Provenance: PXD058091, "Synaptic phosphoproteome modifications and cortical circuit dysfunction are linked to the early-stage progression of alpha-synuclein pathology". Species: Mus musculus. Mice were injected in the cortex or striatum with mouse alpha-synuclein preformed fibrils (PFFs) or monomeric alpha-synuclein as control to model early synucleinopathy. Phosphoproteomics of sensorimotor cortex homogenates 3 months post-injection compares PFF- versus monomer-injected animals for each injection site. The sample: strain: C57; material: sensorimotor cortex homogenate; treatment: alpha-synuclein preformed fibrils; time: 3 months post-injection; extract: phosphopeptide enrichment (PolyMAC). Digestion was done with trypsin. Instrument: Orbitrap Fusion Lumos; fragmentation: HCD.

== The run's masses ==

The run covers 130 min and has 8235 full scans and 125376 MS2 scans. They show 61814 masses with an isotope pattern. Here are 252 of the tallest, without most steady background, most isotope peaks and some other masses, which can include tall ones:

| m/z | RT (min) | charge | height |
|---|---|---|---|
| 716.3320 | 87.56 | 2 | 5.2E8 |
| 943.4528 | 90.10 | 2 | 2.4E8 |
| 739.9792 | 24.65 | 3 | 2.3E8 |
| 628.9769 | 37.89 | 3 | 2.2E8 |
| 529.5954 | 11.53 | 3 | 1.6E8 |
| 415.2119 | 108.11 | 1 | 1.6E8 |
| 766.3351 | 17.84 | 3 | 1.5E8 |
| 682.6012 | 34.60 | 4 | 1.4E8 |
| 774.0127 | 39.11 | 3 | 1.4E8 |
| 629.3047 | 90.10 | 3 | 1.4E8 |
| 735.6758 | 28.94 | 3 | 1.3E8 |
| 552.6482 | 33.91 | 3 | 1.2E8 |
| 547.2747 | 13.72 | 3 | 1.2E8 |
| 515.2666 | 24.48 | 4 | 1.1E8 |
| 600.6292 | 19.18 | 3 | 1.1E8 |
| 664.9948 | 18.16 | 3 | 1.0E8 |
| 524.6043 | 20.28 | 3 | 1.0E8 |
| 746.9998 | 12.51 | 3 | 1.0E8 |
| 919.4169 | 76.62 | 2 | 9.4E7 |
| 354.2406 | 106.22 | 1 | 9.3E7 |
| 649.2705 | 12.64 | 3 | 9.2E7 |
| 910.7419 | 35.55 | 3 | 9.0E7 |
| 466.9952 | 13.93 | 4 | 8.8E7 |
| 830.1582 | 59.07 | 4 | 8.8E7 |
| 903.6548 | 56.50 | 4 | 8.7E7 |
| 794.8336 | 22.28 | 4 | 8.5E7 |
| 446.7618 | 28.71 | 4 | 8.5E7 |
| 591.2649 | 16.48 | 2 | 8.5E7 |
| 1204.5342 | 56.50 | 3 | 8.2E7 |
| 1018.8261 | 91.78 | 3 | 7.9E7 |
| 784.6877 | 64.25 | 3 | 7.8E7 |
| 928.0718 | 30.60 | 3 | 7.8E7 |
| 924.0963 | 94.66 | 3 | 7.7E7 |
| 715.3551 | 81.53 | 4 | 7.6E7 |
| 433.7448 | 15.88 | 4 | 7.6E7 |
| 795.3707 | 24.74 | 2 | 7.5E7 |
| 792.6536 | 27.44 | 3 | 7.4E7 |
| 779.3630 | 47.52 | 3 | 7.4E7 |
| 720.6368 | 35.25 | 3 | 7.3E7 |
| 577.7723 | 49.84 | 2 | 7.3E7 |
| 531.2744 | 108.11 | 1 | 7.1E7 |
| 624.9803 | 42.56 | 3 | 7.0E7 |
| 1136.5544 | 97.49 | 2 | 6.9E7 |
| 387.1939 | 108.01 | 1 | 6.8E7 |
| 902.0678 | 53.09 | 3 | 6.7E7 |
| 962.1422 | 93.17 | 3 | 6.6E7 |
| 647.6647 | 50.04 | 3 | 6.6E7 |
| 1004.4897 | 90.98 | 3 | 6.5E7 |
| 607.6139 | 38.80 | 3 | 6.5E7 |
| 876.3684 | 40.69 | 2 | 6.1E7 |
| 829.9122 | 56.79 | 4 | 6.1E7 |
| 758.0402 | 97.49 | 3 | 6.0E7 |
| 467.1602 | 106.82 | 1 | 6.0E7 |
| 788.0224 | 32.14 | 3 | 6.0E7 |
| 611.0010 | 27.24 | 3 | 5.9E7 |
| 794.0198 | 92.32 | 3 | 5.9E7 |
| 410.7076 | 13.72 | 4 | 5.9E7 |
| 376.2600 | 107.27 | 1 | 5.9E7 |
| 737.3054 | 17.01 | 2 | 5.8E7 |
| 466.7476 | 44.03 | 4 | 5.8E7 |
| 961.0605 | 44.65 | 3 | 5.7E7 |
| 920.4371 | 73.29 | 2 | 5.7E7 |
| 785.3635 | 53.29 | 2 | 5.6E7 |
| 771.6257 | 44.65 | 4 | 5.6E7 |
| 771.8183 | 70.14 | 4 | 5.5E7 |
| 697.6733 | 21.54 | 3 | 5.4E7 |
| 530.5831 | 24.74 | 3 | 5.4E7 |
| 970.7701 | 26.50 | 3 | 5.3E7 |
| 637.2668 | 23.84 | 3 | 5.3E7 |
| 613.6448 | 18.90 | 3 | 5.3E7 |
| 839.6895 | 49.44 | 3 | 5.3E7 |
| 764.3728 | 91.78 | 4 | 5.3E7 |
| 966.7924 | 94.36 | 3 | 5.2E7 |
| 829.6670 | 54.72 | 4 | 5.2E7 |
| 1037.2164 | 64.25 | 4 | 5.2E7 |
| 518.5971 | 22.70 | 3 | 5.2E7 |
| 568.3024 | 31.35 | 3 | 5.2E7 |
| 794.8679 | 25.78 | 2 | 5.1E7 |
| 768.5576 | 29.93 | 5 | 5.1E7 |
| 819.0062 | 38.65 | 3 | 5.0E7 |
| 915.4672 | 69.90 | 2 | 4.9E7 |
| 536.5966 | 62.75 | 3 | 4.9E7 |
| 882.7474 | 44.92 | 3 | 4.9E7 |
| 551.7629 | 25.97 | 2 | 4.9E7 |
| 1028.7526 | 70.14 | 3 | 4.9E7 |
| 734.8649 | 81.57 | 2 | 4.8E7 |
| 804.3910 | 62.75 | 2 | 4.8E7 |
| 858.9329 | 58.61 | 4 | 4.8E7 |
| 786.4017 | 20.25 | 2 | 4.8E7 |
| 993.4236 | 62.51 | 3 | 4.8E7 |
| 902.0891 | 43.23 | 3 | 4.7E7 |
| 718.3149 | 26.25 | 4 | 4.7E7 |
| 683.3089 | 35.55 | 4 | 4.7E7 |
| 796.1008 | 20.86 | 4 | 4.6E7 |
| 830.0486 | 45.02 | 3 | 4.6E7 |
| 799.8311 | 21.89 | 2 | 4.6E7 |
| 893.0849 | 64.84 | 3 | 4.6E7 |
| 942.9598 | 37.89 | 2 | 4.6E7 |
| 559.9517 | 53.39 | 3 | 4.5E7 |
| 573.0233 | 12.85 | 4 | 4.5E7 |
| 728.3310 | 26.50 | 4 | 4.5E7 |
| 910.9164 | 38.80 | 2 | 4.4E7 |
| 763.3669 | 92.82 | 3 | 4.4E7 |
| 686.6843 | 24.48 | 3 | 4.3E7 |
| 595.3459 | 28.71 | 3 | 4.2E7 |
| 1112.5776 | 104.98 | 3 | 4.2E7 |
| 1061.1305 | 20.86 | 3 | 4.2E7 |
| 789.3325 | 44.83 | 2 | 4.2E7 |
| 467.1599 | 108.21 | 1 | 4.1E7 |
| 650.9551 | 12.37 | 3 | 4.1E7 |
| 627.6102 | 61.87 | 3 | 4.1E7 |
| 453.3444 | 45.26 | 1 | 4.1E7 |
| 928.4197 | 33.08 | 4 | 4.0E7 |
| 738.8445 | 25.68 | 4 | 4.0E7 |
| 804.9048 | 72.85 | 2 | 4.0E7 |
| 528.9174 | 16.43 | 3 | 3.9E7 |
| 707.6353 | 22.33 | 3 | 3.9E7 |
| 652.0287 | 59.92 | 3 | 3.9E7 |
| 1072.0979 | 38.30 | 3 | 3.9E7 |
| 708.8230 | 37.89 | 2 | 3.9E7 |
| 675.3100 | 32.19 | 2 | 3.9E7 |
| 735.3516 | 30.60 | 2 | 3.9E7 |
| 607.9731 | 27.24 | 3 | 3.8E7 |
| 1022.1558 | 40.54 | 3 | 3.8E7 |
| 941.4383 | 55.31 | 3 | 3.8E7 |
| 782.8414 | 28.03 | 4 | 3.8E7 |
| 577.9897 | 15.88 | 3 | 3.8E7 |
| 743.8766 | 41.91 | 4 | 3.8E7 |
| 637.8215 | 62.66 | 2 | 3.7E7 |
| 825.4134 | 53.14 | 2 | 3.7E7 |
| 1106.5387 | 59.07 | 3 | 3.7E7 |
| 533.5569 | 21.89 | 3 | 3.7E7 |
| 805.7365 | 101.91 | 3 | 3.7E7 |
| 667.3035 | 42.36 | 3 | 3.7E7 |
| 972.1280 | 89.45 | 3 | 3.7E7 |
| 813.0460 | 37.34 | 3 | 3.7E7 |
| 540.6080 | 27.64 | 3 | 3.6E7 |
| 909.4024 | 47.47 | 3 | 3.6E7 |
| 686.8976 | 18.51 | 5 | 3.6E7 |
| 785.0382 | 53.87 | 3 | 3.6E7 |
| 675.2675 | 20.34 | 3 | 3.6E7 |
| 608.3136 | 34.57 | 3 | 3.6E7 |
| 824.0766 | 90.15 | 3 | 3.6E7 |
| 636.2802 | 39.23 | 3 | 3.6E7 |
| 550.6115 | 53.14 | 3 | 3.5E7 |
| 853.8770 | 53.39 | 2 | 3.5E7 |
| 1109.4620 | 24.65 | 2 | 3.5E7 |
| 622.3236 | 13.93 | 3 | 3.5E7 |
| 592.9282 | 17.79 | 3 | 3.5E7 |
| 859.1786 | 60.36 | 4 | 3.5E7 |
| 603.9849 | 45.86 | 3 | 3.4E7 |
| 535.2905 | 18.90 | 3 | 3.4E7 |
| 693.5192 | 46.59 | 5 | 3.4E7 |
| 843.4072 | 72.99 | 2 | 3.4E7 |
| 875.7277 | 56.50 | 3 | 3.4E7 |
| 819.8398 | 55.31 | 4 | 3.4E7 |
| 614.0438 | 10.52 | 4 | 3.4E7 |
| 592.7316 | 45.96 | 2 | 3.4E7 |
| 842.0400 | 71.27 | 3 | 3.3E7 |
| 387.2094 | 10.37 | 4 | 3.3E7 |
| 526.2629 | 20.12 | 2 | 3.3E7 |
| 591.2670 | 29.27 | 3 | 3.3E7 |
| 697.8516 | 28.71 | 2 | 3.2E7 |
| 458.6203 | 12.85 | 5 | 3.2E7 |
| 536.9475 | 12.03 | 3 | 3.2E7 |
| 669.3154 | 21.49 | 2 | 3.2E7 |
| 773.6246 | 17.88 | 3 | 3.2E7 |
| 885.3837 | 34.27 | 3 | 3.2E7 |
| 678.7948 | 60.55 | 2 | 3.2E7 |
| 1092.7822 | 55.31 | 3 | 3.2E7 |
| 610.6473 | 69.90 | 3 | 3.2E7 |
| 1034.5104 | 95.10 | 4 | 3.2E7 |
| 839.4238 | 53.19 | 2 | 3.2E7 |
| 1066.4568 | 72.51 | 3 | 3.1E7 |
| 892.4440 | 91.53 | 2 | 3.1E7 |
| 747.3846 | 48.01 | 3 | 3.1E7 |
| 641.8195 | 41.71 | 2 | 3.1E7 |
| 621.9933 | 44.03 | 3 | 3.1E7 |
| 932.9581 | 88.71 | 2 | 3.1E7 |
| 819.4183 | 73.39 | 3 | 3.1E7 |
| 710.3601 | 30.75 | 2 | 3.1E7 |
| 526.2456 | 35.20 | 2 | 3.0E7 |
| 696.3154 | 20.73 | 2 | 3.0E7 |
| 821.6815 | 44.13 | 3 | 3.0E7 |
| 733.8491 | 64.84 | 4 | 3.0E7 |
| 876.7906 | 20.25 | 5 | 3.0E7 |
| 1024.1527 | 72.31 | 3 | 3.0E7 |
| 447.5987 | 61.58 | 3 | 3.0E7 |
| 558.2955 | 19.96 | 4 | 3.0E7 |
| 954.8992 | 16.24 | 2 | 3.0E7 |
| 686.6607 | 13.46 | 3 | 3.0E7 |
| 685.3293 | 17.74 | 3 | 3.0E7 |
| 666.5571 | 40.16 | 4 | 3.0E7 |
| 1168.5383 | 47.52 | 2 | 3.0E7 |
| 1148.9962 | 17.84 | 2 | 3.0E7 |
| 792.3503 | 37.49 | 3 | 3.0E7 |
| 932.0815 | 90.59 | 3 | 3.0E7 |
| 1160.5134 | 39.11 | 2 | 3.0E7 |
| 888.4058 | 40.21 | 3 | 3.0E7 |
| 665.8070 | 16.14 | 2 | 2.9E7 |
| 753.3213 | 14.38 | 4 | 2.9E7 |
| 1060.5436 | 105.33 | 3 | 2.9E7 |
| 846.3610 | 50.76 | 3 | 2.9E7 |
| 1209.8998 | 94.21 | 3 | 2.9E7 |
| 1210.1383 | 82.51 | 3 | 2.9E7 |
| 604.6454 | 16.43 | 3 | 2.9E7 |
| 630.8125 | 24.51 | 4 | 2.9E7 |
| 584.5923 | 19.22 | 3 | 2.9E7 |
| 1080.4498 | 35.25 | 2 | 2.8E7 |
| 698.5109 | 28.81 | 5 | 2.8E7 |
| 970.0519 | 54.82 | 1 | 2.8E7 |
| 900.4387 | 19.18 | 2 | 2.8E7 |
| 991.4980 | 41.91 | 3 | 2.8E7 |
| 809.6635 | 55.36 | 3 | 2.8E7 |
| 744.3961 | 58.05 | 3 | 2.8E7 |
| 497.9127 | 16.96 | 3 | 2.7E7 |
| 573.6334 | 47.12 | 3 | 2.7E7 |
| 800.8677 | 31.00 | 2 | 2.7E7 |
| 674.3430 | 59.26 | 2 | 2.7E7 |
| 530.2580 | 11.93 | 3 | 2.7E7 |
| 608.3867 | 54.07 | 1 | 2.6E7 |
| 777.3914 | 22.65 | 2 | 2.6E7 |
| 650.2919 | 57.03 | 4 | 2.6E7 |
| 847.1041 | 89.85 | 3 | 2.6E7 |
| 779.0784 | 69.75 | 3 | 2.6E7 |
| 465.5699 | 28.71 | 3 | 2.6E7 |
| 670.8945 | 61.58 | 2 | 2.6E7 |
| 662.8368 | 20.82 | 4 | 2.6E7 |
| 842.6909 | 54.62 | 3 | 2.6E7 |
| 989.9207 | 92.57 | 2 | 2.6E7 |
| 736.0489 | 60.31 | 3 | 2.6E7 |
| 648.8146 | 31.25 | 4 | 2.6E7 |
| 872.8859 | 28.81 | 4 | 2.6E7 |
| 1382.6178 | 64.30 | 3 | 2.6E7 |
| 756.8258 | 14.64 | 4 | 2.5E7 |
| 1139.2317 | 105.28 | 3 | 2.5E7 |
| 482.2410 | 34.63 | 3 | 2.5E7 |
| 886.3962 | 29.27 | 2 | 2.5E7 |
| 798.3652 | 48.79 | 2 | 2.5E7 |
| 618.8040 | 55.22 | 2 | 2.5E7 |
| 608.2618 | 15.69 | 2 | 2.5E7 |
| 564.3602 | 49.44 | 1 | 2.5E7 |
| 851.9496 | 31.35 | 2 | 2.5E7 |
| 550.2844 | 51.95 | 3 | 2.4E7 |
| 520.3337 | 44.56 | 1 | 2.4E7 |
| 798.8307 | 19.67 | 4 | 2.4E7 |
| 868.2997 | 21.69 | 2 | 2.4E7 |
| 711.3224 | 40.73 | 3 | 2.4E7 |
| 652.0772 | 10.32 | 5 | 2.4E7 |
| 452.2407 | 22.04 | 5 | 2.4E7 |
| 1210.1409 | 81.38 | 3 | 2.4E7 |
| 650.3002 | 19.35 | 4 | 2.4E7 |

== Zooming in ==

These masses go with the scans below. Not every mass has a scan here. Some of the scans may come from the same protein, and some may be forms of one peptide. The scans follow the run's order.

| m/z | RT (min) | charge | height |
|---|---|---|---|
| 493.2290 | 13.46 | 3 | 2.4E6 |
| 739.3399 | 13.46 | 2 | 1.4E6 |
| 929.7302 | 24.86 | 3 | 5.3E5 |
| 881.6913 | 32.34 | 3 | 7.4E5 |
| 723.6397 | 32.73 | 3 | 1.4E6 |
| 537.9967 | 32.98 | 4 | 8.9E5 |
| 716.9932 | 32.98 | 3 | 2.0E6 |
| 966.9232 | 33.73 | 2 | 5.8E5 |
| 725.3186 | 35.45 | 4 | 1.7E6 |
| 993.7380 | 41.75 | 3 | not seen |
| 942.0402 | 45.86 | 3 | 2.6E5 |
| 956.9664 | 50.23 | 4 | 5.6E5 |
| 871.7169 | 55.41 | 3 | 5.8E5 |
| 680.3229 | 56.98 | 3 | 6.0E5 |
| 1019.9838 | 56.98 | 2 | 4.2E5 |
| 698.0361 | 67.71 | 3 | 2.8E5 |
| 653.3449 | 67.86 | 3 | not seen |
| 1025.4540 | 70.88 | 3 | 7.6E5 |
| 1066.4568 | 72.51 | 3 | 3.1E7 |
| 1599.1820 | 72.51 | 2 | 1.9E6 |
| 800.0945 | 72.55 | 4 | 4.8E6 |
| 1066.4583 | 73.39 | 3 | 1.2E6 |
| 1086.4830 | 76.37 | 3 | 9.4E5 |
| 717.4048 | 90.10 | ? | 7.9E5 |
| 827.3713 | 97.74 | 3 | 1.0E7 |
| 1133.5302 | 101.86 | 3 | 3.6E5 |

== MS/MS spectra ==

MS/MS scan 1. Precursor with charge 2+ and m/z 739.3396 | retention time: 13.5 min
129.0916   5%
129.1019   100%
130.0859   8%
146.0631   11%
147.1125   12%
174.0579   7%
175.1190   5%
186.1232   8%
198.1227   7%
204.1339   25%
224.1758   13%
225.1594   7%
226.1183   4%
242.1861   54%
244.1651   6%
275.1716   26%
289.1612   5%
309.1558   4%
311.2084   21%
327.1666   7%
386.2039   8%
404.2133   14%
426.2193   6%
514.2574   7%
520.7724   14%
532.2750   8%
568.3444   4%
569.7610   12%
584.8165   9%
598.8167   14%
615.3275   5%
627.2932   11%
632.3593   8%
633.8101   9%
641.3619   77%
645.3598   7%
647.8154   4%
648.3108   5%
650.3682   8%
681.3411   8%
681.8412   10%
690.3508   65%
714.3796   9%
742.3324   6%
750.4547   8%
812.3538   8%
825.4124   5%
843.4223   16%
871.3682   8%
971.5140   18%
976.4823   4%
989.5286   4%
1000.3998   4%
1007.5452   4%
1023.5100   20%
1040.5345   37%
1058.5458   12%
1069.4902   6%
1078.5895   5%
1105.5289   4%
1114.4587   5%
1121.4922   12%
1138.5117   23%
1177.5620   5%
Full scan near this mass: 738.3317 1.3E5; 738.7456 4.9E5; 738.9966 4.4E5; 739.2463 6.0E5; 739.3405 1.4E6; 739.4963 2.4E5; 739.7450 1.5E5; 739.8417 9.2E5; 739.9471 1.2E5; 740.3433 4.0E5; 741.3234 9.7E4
Suggested sequence: LKS(ph)KES(ph)LQEAGK (prob. 0.99)
Source protein: Monocarboxylate transporter 1 (Slc16a1, P53986)
Assignments:
129.10: y1-H2O+
130.09: y1-NH3+
147.11: y1+
186.12: y2-H2O+
204.13: y2+
224.18: b2-H2O+
225.16: b2-NH3+
242.19: b2+
275.17: y3+
311.21: b3-H3PO4+
386.20: y4-H2O+
404.21: y4+
514.26: y5-H2O+
532.28: y5+
568.34: b5-H3PO4+
569.76: y10-H3PO4++
633.81: y11-H3PO4++
645.36: y6+
648.31: b5-H2O+
690.35: prec-H3PO4++
714.38: y7-H3PO4+
812.35: y7+
843.42: y8-H3PO4+
971.51: y9-H3PO4+
976.48: b8-H3PO4+
1069.49: y9+
1105.53: b9-H3PO4+
1138.51: y10-H3PO4+

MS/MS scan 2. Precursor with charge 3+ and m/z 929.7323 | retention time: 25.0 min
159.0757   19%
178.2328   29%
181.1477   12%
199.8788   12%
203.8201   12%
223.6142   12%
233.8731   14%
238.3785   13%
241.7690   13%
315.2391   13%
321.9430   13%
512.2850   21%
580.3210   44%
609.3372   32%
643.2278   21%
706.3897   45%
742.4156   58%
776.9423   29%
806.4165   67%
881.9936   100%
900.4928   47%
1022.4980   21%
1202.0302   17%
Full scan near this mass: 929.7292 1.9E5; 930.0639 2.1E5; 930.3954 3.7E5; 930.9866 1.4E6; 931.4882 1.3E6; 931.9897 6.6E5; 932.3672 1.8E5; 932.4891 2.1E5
Suggested sequence: SAEPT(ph)REPGAEAESGSESEPEPGPGPR (prob. 0.25) / SAEPTREPGAEAES(ph)GSESEPEPGPGPR (prob. 0.15) / SAEPTREPGAEAESGS(ph)ESEPEPGPGPR (prob. 0.15) / S(ph)AEPTREPGAEAESGSESEPEPGPGPR (prob. 0.05)
Source protein: Protein unc-119 homolog A (Unc119, Q9Z2R6), if the peptide is right
Assignments (first sequence):
159.08: b2+
580.32: y6+
806.42: y8+
1022.50: y10+
1202.03: y23++

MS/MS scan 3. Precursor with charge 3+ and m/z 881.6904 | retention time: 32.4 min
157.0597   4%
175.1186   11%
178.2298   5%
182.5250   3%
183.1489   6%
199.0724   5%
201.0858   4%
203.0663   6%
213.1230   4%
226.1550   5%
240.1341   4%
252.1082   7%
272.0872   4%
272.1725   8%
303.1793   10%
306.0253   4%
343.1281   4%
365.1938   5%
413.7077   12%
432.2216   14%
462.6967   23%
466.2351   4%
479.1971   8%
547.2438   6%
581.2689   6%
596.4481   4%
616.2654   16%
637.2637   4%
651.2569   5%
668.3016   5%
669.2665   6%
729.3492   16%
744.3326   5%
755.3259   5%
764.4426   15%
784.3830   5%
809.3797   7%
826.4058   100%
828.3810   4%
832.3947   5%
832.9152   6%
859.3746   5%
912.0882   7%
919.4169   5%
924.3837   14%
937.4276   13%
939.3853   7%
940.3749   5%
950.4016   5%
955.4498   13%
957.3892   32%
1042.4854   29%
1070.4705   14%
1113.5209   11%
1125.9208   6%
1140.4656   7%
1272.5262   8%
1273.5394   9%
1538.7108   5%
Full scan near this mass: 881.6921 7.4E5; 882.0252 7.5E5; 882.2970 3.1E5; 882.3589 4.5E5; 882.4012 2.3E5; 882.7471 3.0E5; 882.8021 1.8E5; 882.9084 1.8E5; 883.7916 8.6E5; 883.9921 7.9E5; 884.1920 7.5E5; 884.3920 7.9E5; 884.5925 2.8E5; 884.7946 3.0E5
Suggested sequence: INHTDSSSDLSDC(cam)ASEPLS(ph)DEQR (prob. 0.99)
Source protein: Microtubule cross-linking factor 1 (Mtcl1, Q3UHU5)
Assignments:
175.12: y1+
203.07: internal DS
252.11: internal NH
303.18: y2+
365.19: b3+
413.71: y7-H3PO4++
432.22: y3+
462.70: y7++
466.24: b4+
479.20: b9++
547.24: y4+
581.27: b5+
616.27: y5-H3PO4+
668.30: b6+
729.35: y6-H3PO4+
755.33: b7+
826.41: y7-H3PO4+
924.38: y7+
939.39: b9-H2O+
940.37: b9-NH3+
955.45: y8-H3PO4+
957.39: b9+
1042.49: y9-H3PO4+
1070.47: b10+
1113.52: y10-H3PO4+
1140.47: y9+
1272.53: b12+
1273.54: y11-H3PO4+

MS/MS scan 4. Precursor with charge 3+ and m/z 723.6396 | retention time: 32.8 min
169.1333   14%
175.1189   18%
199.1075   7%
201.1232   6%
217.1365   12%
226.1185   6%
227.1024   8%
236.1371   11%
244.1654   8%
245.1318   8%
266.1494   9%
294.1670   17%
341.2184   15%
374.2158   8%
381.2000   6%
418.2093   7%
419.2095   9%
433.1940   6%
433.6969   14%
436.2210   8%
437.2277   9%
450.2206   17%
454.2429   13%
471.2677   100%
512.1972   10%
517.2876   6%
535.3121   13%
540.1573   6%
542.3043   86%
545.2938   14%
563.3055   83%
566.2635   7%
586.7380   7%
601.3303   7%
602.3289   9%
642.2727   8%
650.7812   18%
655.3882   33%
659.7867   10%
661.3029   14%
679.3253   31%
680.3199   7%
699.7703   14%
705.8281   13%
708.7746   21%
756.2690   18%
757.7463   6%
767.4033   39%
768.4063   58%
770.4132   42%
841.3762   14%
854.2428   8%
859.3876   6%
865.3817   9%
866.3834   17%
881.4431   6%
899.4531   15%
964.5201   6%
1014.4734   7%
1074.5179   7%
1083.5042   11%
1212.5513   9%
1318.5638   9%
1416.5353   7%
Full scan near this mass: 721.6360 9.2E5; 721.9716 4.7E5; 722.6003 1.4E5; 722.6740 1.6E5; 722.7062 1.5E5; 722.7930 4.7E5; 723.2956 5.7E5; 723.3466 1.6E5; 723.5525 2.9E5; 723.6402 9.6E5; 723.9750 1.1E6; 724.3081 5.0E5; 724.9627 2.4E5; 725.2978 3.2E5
Suggested sequence: RHSS(ph)LPTES(ph)DEDIAPAQR (prob. 0.80) / RHS(ph)SLPTES(ph)DEDIAPAQR (prob. 0.10) / RHSS(ph)LPT(ph)ESDEDIAPAQR (prob. 0.05)
Source protein: AP-3 complex subunit delta-1 (Ap3d1, O54774)
Assignments (first sequence):
175.12: y1+
199.11: internal PT
236.14: y4++
294.17: b2+
374.22: y3+
381.20: b3+
450.22: b4-H3PO4+
454.24: y4-NH3+
471.27: y4+
542.30: y5+
563.31: b5-H3PO4+
586.74: b10-H3PO4++
655.39: y6+
705.83: y13-H3PO4++
708.77: b12-H3PO4++
770.41: y7+
841.38: b7-H2O+
859.39: b7+
881.44: y8-H2O+
899.45: y8+
1014.47: y9+
1083.50: y10-H3PO4+
1212.55: y11-H3PO4+
1416.54: b12-H3PO4+

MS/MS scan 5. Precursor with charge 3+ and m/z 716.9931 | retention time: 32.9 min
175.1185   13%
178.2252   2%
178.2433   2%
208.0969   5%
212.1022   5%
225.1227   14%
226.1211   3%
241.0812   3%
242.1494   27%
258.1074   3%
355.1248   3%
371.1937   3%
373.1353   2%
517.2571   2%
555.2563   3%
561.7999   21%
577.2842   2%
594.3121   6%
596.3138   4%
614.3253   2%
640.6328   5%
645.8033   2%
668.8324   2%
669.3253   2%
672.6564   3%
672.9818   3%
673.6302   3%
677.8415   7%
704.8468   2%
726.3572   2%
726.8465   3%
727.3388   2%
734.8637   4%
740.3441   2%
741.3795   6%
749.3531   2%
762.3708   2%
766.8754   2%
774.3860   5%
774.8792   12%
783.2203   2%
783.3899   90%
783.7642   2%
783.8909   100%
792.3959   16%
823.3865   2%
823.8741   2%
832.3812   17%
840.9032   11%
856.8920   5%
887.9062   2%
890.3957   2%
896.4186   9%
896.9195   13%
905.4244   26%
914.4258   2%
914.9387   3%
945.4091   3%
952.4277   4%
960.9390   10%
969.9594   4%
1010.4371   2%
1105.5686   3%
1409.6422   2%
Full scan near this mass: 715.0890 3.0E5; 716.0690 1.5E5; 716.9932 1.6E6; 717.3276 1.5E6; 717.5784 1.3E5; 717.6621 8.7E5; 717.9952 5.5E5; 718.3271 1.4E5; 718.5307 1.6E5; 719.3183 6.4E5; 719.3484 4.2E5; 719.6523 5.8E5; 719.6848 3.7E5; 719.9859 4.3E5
Suggested sequence: LQEDPNYS(ph)PQRFPNAHR (prob. 0.99)
Source protein: Large proline-rich protein BAG6 (Bag6, Q9Z1R2)
Assignments:
175.12: y1+
212.10: internal PN
225.12: b2-NH3+
226.12: internal PQ
242.15: b2+
258.11: internal QE
355.12: internal QED-H2O
371.19: b3+
373.14: internal QED
561.80: y9++
577.28: y5-NH3+
594.31: y5+
596.31: y10-H3PO4++
677.84: y11-H3PO4++
734.86: y12-H3PO4++
741.38: y6+
783.39: y13-H3PO4++
783.89: y13-H3PO4++ 13C
823.87: y13-NH3++
832.38: y13++
840.90: y14-H3PO4++
905.42: y15-H3PO4++
945.41: y15-H2O++
1105.57: y9-NH3+

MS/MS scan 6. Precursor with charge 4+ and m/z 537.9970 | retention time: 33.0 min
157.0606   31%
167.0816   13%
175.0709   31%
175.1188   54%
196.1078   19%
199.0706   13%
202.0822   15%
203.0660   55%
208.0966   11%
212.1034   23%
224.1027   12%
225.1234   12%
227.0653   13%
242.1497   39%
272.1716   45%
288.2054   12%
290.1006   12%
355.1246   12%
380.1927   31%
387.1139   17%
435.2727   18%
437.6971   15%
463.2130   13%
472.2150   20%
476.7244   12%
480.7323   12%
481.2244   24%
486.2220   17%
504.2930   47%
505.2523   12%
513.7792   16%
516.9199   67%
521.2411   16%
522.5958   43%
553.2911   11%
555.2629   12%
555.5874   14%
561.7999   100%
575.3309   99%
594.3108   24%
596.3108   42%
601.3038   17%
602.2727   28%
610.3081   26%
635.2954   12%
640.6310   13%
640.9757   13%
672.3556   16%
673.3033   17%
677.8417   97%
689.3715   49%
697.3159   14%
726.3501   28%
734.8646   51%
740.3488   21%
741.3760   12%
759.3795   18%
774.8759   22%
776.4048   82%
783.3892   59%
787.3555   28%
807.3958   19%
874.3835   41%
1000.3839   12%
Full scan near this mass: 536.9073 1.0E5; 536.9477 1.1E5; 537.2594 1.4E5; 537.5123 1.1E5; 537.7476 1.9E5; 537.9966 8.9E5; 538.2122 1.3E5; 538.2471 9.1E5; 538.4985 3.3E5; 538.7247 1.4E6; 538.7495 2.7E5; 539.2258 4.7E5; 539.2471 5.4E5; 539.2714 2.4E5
The same neutral mass as scan 5, at another charge and at about the same time. Shared peaks include scan 5's b2+, y1+, y5+, y6+ and y9++.
Suggested sequence: LQEDPNYS(ph)PQRFPNAHR (prob. 0.99)
Source protein: Large proline-rich protein BAG6 (Bag6, Q9Z1R2)
Assignments:
175.12: y1+
225.12: b2-NH3+
242.15: b2+
486.22: b4+
553.29: y9-NH3++
561.80: y9++
594.31: y5+
596.31: y10-H3PO4++
677.84: y11-H3PO4++
697.32: b6+
734.86: y12-H3PO4++
741.38: y6+
783.39: y13-H3PO4++

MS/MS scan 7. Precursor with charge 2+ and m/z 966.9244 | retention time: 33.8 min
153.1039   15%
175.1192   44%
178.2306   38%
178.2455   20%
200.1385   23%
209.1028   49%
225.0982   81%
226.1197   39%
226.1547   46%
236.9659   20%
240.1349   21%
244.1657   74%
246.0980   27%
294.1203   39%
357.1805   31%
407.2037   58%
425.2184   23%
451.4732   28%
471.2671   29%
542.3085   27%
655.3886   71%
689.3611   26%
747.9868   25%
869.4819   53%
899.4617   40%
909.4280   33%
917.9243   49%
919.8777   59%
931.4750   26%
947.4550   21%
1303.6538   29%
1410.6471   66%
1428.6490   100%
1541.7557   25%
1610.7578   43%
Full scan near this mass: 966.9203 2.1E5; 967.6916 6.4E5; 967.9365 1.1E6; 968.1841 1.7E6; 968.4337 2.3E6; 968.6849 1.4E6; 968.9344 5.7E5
Suggested sequence: HSSLPTES(ph)DEDIAPAQR (prob. 0.50) / HSSLPT(ph)ESDEDIAPAQR (prob. 0.30) / HSS(ph)LPTESDEDIAPAQR (prob. 0.05)
Source protein: AP-3 complex subunit delta-1 (Ap3d1, O54774)
Assignments (first sequence):
175.12: y1+
225.10: b2+
240.13: internal APA
294.12: b3-H2O+
407.20: b4-H2O+
425.22: b4+
471.27: y4+
542.31: y5+
655.39: y6+
899.46: y8+
917.92: prec-H3PO4++
1410.65: y13-H3PO4+
1610.76: y15-H3PO4+

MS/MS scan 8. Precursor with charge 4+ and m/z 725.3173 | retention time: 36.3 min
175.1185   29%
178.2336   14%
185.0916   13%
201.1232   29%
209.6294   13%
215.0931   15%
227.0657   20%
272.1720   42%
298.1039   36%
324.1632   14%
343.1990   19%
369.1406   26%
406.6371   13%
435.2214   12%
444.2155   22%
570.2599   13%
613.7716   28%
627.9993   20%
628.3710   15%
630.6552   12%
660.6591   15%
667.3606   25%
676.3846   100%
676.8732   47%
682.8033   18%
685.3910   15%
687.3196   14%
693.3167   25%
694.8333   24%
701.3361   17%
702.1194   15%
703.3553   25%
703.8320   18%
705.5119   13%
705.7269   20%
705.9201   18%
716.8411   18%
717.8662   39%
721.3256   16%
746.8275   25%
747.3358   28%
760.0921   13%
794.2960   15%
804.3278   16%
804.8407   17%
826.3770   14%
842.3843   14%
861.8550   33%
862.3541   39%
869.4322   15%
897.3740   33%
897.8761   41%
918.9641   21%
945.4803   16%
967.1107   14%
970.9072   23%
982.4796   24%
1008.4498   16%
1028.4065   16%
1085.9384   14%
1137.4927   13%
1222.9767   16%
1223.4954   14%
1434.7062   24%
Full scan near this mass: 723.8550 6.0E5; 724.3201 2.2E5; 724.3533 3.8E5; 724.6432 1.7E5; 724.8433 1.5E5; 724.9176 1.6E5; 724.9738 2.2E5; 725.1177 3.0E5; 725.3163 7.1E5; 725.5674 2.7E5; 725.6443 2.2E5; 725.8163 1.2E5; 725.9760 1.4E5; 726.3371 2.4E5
Suggested sequence: VKDIGSENDFADDEHSTFEDNDSRR (prob. 0.99)
Source protein: Sodium channel protein type 2 subunit alpha (Scn2a, B1AWN6)
Assignments:
175.12: y1+
209.63: y3++
324.16: y5++
343.20: b3+
570.26: y9++
613.77: y10++
746.83: y12++
747.34: y12++ 13C
804.33: y13++
861.86: y14++
862.35: y14++ 13C
897.37: y15++
897.88: y15++ 13C
970.91: y16++
1028.41: y17++

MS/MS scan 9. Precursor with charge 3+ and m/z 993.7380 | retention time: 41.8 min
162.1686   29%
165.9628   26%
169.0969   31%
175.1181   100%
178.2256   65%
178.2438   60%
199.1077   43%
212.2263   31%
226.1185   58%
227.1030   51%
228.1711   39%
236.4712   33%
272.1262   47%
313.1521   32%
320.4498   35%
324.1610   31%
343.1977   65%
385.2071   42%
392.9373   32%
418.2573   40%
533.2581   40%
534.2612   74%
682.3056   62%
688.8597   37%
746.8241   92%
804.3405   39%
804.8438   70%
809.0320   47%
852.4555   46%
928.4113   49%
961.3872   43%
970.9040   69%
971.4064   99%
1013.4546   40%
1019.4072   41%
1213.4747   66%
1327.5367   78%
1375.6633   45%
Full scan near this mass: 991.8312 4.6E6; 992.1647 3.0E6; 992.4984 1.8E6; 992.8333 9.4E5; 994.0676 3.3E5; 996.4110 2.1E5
Relative to scan 8, the neutral mass is about 80.95 Da heavier. The peaks in common include that scan's b3+, y1+, y5++, y12++, y13++ and y16++.
Suggested sequence: VKDIGS(ph)EN(deam)DFADDEHSTFEDNDSRR (prob. 0.90)
Source protein: Sodium channel protein type 2 subunit alpha (Scn2a, B1AWN6)
Assignments:
175.12: y1+
228.17: b2+
324.16: y5++
343.20: b3+
418.26: y3+
682.31: y11++
746.82: y12++
804.34: y13++
804.84: y13++ 13C
970.90: y16++
971.41: y16++ 13C
1019.41: y17-H2O++
1213.47: y21-H3PO4++
1327.54: y23-H3PO4++

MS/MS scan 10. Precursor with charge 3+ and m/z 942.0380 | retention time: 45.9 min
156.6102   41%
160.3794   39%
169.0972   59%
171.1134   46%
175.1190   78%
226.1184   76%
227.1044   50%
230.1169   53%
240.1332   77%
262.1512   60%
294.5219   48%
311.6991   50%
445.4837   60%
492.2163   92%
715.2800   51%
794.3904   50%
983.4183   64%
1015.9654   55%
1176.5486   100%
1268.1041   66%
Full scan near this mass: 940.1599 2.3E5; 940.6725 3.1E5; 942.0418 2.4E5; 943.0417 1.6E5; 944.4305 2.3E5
Suggested sequence: unknown

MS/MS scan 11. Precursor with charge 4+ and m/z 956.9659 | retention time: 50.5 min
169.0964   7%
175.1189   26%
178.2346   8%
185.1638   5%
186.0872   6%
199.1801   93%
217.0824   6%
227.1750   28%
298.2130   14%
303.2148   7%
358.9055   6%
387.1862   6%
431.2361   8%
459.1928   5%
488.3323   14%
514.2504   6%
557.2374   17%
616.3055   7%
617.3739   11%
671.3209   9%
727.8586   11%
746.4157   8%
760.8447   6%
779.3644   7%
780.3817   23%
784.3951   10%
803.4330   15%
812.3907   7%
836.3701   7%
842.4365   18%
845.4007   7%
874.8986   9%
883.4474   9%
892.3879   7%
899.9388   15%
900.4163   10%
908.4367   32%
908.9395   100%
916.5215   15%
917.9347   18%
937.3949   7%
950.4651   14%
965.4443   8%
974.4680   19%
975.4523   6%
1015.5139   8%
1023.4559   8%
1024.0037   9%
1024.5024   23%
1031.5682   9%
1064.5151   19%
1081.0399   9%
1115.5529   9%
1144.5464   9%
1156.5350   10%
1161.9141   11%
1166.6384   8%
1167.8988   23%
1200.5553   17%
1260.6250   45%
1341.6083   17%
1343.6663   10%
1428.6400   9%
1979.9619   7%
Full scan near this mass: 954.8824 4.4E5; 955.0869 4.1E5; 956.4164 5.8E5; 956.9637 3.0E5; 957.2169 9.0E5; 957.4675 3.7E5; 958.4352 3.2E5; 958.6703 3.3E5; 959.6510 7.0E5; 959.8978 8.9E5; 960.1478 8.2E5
Suggested sequence: LIAASSRPNQAGSEGQLVLSSSQSEES(ph)DLGEEGKKR (prob. 0.30) / LIAASSRPNQAGSEGQLVLSSSQS(ph)EESDLGEEGKKR (prob. 0.25) / LIAASSRPNQAGSEGQLVLSSS(ph)QSEESDLGEEGKKR (prob. 0.10) / LIAASSRPNQAGSEGQLVLSS(ph)SQSEESDLGEEGKKR (prob. 0.10)
Source protein: DCC-interacting protein 13-alpha (Appl1, Q8K3H0), if the peptide is right
Assignments (first sequence):
175.12: y1+
199.18: a2+
227.18: b2+
298.21: b3+
303.21: y2+
488.33: y4+
617.37: y5+
746.42: y6+
784.40: b16++
803.43: y7+
836.37: y14++
900.42: y34++++
916.52: y8+
917.93: y17-H3PO4++
974.47: y18-H3PO4++
1023.46: y18++
1024.00: y19-H3PO4++
1024.50: y19-H3PO4++ 13C
1166.64: b12+

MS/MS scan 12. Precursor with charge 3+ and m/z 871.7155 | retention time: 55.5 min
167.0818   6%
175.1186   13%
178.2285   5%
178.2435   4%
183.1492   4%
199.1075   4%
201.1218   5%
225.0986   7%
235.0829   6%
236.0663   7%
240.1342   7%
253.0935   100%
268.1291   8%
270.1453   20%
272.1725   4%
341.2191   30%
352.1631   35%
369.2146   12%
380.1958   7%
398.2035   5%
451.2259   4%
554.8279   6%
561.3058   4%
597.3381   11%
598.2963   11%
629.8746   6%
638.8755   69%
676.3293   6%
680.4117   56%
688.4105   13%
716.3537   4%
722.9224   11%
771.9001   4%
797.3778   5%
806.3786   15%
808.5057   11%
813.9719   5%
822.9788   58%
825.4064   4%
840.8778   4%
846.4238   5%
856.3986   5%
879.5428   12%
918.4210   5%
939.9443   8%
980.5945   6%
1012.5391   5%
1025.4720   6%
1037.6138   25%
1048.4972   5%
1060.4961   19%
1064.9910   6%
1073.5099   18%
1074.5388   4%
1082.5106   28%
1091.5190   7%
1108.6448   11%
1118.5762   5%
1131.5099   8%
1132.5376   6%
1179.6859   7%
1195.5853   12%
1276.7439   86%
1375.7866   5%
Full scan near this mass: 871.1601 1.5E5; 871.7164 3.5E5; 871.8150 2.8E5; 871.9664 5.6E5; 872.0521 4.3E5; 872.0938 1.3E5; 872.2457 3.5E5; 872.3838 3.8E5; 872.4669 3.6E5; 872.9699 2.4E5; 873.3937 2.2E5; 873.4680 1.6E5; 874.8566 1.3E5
Suggested sequence: DHVPSTPTS(ph)PFGDSMESSTELRR (prob. 0.80)
Source protein: Microtubule cross-linking factor 1 (Mtcl1, Q3UHU5), if the peptide is right
Assignments:
175.12: y1+
225.10: a2+
235.08: b2-H2O+
253.09: b2+
352.16: b3+
598.30: y10++
797.38: y14-H2O++
806.38: y14++
840.88: y15-H3PO4++
939.94: y17-H3PO4++
1082.51: y20-H3PO4++
1091.52: y9-NH3+
1131.51: y20++
1195.59: y10+

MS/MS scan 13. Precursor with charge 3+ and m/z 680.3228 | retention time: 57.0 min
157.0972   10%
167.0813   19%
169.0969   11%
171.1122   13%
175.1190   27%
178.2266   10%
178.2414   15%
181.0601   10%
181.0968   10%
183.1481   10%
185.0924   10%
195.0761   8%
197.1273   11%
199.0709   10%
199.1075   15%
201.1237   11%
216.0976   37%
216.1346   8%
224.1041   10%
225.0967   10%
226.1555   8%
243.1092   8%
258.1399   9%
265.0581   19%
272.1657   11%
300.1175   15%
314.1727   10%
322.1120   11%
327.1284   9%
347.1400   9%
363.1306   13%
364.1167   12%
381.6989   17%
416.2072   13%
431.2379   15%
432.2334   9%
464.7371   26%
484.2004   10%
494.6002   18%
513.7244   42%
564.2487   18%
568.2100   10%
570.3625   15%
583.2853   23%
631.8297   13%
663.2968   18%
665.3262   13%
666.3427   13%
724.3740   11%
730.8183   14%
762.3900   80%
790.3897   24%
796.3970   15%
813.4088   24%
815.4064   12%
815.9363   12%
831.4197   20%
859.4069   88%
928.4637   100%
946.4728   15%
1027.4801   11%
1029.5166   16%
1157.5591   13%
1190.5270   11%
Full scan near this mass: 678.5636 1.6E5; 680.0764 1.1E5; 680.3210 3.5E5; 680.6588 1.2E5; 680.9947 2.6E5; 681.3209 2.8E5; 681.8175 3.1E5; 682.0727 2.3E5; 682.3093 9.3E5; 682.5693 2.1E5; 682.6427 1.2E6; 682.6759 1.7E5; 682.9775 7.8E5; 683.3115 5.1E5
Suggested sequence: VNQSALEAVTPS(ph)PSFQQR (prob. 0.90)
Source protein: DCC-interacting protein 13-alpha (Appl1, Q8K3H0)
Assignments:
175.12: y1+
314.17: internal ALE
381.70: y6++
416.21: y7-H3PO4++
431.24: y3+
464.74: y8-H3PO4++
513.72: y8++
564.25: y9++
762.39: y6+
813.41: b8+
831.42: y7-H3PO4+
928.46: y8-H3PO4+
1029.52: y9-H3PO4+

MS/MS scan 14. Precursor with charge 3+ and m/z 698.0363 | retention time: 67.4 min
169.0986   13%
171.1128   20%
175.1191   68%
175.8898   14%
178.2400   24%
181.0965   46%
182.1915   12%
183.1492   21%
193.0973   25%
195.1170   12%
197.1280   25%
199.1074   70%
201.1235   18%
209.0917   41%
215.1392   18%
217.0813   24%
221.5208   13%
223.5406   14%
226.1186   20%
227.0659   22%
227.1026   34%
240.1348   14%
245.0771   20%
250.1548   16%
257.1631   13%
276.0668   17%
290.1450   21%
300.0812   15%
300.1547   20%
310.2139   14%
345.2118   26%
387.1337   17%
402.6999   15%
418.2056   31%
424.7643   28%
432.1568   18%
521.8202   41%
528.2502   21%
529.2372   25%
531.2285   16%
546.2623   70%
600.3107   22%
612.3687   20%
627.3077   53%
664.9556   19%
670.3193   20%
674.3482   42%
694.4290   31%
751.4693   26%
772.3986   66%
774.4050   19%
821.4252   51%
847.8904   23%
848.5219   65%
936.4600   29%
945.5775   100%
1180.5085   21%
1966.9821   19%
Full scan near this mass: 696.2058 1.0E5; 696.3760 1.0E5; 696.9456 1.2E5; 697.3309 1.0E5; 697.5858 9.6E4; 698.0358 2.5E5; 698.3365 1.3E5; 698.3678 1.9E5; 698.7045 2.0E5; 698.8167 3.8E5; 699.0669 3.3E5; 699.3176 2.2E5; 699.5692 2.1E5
Suggested sequence: LKNDMAVPT(ph)PPPPPVLPTK (prob. 0.90)
Source protein: Mediator of RNA polymerase II transcription subunit 15 (Med15, Q924H2)
Assignments:
310.21: internal PVL
345.21: y3+
424.76: y8++
432.16: internal NDMA
521.82: y10++
751.47: y7+
772.40: b7+
848.52: y8+
945.58: y9+

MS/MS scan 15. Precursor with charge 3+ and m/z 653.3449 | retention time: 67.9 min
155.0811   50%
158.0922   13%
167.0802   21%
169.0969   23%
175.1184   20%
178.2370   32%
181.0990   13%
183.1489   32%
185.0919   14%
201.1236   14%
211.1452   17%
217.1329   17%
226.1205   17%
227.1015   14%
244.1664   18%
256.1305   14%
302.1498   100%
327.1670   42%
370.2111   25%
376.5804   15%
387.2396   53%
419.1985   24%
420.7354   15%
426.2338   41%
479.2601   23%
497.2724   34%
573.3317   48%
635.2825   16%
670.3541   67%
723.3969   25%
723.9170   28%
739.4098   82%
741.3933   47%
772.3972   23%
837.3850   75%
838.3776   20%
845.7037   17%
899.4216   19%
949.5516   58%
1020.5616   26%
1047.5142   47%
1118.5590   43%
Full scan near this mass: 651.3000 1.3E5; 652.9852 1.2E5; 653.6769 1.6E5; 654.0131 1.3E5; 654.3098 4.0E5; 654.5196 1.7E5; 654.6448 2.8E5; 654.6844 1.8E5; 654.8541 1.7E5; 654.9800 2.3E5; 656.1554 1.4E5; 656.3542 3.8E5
Suggested sequence: GPFLPASAVAPIPS(ph)PSNKK (prob. 0.95)
Source protein: FAST kinase domain-containing protein 4 (Tbrg4, Q91YM4)
Assignments:
155.08: b2+
167.08: internal PS-H2O
169.10: internal PA
183.15: internal LP-CO
185.09: internal PS
211.15: internal LP
256.13: internal PAS
302.15: b3+
327.17: internal PASA
370.21: y7-H3PO4++
419.20: y7++
426.23: internal PASAV
497.27: internal PASAVA
573.33: y5+
670.35: b7+
739.41: y7-H3PO4+
741.39: b8+
772.40: y15++
837.39: y7+
949.55: y9-H3PO4+
1047.51: y9+
1118.56: y10+

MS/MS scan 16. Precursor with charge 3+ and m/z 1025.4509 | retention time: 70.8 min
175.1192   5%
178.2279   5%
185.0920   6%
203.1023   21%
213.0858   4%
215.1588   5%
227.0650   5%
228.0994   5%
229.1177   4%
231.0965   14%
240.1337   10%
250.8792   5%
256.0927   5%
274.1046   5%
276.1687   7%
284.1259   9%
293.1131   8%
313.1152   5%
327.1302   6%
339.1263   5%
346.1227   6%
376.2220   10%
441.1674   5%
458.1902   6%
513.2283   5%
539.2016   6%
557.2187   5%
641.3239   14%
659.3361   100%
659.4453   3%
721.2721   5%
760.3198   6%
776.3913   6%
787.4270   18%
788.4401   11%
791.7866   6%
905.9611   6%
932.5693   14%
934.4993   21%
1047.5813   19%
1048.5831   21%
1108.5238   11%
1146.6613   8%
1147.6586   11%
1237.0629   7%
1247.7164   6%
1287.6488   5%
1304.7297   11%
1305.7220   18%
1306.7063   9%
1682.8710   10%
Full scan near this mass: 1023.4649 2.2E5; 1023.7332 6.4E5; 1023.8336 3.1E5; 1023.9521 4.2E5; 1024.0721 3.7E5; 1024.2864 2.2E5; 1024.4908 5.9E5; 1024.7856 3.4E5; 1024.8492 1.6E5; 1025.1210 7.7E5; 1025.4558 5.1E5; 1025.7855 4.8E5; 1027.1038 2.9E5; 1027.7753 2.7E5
Suggested sequence: TEDGSAKAGS(ph)DYEYSEGTLVFKPGETQK (prob. 0.25) / TEDGS(ph)AKAGSDYEYSEGTLVFKPGETQK (prob. 0.25) / TEDGSAKAGSDYEYS(ph)EGTLVFKPGETQK (prob. 0.20) / TEDGSAKAGSDY(ph)EYSEGTLVFKPGETQK (prob. 0.10)
Source protein: Sodium/calcium exchanger 2 (Slc8a2, Q8K596), if the peptide is right
Assignments (first sequence):
203.10: a2+
213.09: b2-H2O+
231.10: b2+
256.09: internal SEG-H2O
274.10: internal SEG
276.17: internal FK
284.13: internal PGE
293.11: internal YE
346.12: b3+
376.22: y3+
513.23: internal PGETQ
641.32: y6-H2O+
659.34: y6+
787.43: y7+
934.50: y8+
1146.66: y10+
1147.66: y10+ 13C
1247.72: y11+
1304.73: y12+

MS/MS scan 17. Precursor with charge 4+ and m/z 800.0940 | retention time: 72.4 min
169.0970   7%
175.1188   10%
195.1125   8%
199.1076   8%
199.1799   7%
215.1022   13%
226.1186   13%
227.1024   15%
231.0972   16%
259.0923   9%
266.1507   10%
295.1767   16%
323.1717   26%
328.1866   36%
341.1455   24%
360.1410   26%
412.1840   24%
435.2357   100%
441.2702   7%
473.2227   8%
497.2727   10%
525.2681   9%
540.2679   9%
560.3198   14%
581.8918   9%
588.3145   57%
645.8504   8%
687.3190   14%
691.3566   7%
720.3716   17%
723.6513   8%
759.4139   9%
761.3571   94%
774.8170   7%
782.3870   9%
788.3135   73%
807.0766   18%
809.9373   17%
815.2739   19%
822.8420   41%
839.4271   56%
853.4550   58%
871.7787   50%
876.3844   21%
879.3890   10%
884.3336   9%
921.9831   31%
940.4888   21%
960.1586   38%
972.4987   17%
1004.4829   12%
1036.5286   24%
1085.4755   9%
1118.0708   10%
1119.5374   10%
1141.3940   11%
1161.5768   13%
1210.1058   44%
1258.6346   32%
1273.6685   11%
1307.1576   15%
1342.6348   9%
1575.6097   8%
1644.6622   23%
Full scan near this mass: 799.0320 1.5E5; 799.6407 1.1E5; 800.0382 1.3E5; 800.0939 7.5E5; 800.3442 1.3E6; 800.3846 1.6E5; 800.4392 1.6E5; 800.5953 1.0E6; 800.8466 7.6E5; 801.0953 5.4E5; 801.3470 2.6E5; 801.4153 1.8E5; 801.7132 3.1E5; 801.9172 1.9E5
Suggested sequence: VDIITEEMPENALPS(ph)DEDDKDPNDPYR (prob. 0.90)
Source protein: AP-3 complex subunit delta-1 (Ap3d1, O54774)
Assignments:
175.12: y1+
215.10: b2+
328.19: b3+
341.15: internal PEN
360.14: internal TEE
412.18: y10+++
435.24: y3+
441.27: b4+
473.22: internal ITEE
525.27: internal PENAL
761.36: y6+
782.39: b7-H2O+
822.84: y14-H3PO4++
876.38: y7+
879.39: y15-H3PO4++
1004.48: y8+
1644.66: y14-H3PO4+

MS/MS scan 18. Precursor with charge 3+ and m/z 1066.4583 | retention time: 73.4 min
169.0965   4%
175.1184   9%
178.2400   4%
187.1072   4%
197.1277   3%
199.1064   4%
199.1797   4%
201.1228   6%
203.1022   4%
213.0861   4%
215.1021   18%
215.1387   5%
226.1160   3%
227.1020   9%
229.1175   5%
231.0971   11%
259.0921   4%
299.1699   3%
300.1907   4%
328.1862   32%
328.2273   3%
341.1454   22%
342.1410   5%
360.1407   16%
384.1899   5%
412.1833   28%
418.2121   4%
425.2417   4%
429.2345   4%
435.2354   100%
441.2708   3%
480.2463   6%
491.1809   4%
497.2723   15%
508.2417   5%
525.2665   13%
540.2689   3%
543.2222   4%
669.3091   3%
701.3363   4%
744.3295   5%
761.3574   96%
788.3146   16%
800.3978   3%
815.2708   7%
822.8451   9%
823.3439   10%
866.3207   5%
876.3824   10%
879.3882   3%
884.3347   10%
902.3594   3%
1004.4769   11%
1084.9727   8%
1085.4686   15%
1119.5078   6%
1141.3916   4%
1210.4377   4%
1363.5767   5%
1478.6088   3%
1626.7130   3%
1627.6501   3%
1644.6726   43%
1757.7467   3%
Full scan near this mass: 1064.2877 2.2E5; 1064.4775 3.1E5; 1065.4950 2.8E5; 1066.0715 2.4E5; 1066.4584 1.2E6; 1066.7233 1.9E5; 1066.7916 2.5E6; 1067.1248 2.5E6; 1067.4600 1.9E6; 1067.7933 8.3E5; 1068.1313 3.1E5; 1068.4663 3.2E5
Same neutral mass as scan 17, at another charge. The peaks in common include scan 17's b2+, b3+, b4+, y1+, y3+, y6+, y7+ and y8+.
Suggested sequence: VDIITEEMPENALPS(ph)DEDDKDPNDPYR (prob. 0.99)
Source protein: AP-3 complex subunit delta-1 (Ap3d1, O54774)
Assignments:
175.12: y1+
187.11: a2+
197.13: internal IT-H2O
199.11: internal PE-CO
201.12: internal DI-CO
203.10: internal TE-CO
213.09: internal DP
215.10: b2+
215.14: internal IT
227.10: internal PE
229.12: internal DI
231.10: internal TE
259.09: internal EE
299.17: internal NAL
300.19: a3+
328.19: b3+
341.15: internal PEN
360.14: internal TEE
412.18: internal PENA
418.21: y3-NH3+
435.24: y3+
441.27: b4+
491.18: internal TEEM
525.27: internal PENAL
744.33: y6-NH3+
761.36: y6+
800.40: b7+
822.85: y14-H3PO4++
823.34: y14-H3PO4++ 13C
876.38: y7+
879.39: y15-H3PO4++
1004.48: y8+
1084.97: y19-H3PO4++
1085.47: y19-H3PO4++ 13C
1119.51: y9+
1363.58: y11+
1478.61: y12+
1644.67: y14-H3PO4+
1757.75: y15-H3PO4+

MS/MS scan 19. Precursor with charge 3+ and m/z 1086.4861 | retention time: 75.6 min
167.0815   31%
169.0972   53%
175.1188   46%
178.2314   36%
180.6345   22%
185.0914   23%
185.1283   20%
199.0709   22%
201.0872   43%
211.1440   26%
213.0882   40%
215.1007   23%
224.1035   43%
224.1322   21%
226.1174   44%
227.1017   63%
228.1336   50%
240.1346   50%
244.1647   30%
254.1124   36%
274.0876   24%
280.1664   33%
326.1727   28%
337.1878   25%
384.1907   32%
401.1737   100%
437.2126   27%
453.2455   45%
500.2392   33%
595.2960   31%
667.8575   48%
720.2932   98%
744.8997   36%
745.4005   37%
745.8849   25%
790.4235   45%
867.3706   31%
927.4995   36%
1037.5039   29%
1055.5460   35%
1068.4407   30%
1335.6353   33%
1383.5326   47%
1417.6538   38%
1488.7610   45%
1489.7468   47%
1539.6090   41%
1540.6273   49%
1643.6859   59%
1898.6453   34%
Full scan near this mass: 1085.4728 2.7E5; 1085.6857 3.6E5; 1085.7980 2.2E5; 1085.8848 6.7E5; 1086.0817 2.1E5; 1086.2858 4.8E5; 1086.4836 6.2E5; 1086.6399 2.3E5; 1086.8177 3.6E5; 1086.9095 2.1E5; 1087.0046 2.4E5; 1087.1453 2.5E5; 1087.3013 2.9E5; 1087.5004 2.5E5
Suggested sequence: REDGFDFSNEADSSIPGS(ph)PIQHGSTDLGIK selected as M+1 (prob. 0.85)
Source protein: Isoform 2 of Hyccin 2 (Hycc2, Q8C729-2)
Assignments:
401.17: b3+
667.86: y13-H3PO4++
720.29: b6+
744.90: y15-H3PO4++
745.40: y15-H3PO4++ 13C
790.42: y8+
867.37: b7+
927.50: y9+
1055.55: y10+
1068.44: b9+
1383.53: b12+
1488.76: y15-H3PO4+
1539.61: b14-H2O+

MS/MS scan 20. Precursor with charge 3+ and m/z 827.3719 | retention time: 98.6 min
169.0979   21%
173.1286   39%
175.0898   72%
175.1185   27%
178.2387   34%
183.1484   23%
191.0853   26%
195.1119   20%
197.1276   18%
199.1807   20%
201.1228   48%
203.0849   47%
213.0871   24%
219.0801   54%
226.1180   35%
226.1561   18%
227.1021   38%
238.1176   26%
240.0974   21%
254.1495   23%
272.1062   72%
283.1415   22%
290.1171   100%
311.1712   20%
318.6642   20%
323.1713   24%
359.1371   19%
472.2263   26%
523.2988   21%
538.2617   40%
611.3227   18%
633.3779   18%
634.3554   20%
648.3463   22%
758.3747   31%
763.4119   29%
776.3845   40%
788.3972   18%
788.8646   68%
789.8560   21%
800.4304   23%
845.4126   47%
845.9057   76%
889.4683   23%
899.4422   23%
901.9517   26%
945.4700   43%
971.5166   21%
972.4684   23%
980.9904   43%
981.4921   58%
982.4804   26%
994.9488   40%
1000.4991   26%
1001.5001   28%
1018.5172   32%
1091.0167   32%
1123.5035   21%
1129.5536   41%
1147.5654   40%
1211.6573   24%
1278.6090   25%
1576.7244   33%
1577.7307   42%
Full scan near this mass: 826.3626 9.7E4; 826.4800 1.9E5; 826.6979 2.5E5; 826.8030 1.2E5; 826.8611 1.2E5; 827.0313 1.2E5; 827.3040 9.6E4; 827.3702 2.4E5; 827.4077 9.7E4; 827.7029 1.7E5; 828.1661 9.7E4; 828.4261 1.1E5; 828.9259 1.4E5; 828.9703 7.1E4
Suggested sequence: AMSMASILT(ph)NTMEELEESRQK selected as M+1 (prob. 0.70) / AMSMASILTNT(ph)MEELEESRQK selected as M+1 (prob. 0.30)
Source protein: Sodium channel protein type 2 subunit alpha (Scn2a, B1AWN6)
Assignments (first sequence):
175.09: a2+
203.08: b2+
272.11: b3-H2O+
290.12: b3+
758.37: y6-H2O+
776.38: y6+
788.86: y13-H3PO4++
845.41: y14-H3PO4++
889.47: y7+
901.95: y15-H3PO4++
945.47: y16-H3PO4++
980.99: y17-H3PO4++
981.49: y17-H3PO4++ 13C
1000.50: y8-H2O+
1001.50: y8-NH3+
1018.52: y8+
1129.55: y9-H2O+
1147.57: y9+
1278.61: y10+
1576.72: y13-H3PO4+
1577.73: y13-H3PO4+ 13C

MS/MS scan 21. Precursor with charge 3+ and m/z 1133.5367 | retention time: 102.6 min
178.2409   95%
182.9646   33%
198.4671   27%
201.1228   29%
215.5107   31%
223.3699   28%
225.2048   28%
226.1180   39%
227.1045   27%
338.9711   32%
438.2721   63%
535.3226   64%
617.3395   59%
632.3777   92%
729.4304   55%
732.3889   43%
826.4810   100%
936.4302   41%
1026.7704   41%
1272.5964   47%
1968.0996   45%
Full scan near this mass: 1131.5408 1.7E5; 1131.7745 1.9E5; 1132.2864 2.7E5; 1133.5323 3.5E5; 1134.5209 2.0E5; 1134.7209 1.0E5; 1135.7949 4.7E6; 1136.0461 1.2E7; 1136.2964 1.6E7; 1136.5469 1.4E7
Suggested sequence: VMTTLSVLLGVDLGSMDEEEEAAT(ph)PPPPPPPK selected as M+1 (prob. 0.50) / VMTTLSVLLGVDLGS(ph)MDEEEEAATPPPPPPPK selected as M+1 (prob. 0.05)
Source protein: Stress-induced-phosphoprotein 1 (Stip1, Q60864), if the peptide is right
Assignments (first sequence):
201.12: internal LS
438.27: y4+
535.32: y5+
632.38: y6+
729.43: y7+
732.39: b7+
826.48: y8+

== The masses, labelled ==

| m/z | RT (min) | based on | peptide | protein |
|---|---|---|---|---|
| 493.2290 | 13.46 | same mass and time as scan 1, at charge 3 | LKS(ph)KES(ph)LQEAGK | Slc16a1 |
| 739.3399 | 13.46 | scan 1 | LKS(ph)KES(ph)LQEAGK | Slc16a1 |
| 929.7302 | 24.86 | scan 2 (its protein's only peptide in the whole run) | SAEPT(ph)REPGAEAESGSESEPEPGPGPR (only a guess) | Unc119, if the peptide is right (rests on one peptide) |
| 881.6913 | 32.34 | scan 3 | INHTDSSSDLSDC(cam)ASEPLS(ph)DEQR | Mtcl1 |
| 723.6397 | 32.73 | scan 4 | RHSS(ph)LPTES(ph)DEDIAPAQR (site uncertain) | Ap3d1 |
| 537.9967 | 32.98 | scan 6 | LQEDPNYS(ph)PQRFPNAHR | Bag6 |
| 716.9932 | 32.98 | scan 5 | LQEDPNYS(ph)PQRFPNAHR | Bag6 |
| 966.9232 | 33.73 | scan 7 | HSSLPTES(ph)DEDIAPAQR (site uncertain) | Ap3d1 |
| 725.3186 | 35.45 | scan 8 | VKDIGSENDFADDEHSTFEDNDSRR | Scn2a |
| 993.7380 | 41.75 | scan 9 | VKDIGS(ph)EN(deam)DFADDEHSTFEDNDSRR | Scn2a |
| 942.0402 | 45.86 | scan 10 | unassigned | - |
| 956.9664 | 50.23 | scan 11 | LIAASSRPNQAGSEGQLVLSSSQSEES(ph)DLGEEGKKR (only a guess) | Appl1, if the peptide is right |
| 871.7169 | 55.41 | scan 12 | DHVPSTPTS(ph)PFGDSMESSTELRR (uncertain) | Mtcl1, if the peptide is right |
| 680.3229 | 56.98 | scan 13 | VNQSALEAVTPS(ph)PSFQQR | Appl1 |
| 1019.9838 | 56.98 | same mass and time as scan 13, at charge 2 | VNQSALEAVTPS(ph)PSFQQR | Appl1 |
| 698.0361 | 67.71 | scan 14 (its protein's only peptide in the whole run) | LKNDMAVPT(ph)PPPPPVLPTK | Med15 (rests on one peptide) |
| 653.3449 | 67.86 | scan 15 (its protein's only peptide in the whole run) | GPFLPASAVAPIPS(ph)PSNKK | Tbrg4 (rests on one peptide) |
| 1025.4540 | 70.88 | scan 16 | TEDGSAKAGS(ph)DYEYSEGTLVFKPGETQK (only a guess) | Slc8a2, if the peptide is right |
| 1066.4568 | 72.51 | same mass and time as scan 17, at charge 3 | VDIITEEMPENALPS(ph)DEDDKDPNDPYR | Ap3d1 |
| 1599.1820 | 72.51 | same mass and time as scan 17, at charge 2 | VDIITEEMPENALPS(ph)DEDDKDPNDPYR | Ap3d1 |
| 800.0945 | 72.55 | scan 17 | VDIITEEMPENALPS(ph)DEDDKDPNDPYR | Ap3d1 |
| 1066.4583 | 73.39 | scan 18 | VDIITEEMPENALPS(ph)DEDDKDPNDPYR | Ap3d1 |
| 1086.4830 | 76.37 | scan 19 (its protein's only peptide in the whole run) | REDGFDFSNEADSSIPGS(ph)PIQHGSTDLGIK selected as M+1 | Hycc2 (rests on one peptide) |
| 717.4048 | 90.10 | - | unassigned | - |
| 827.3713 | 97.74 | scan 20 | AMSMASILT(ph)NTMEELEESRQK selected as M+1 (site uncertain) | Scn2a |
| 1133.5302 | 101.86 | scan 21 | VMTTLSVLLGVDLGSMDEEEEAAT(ph)PPPPPPPK selected as M+1 (uncertain) | Stip1, if the peptide is right |

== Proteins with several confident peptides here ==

- Scans 4, 7, 17 and 18: 3 peptides of AP-3 complex subunit delta-1 (Ap3d1, O54774). These scans cover residues 752-796 of its 1199 residues.
- Scans 8, 9 and 20: 2 peptides of Sodium channel protein type 2 subunit alpha (Scn2a, B1AWN6). These scans cover residues 584-608 and 705-725 of its 2006 residues.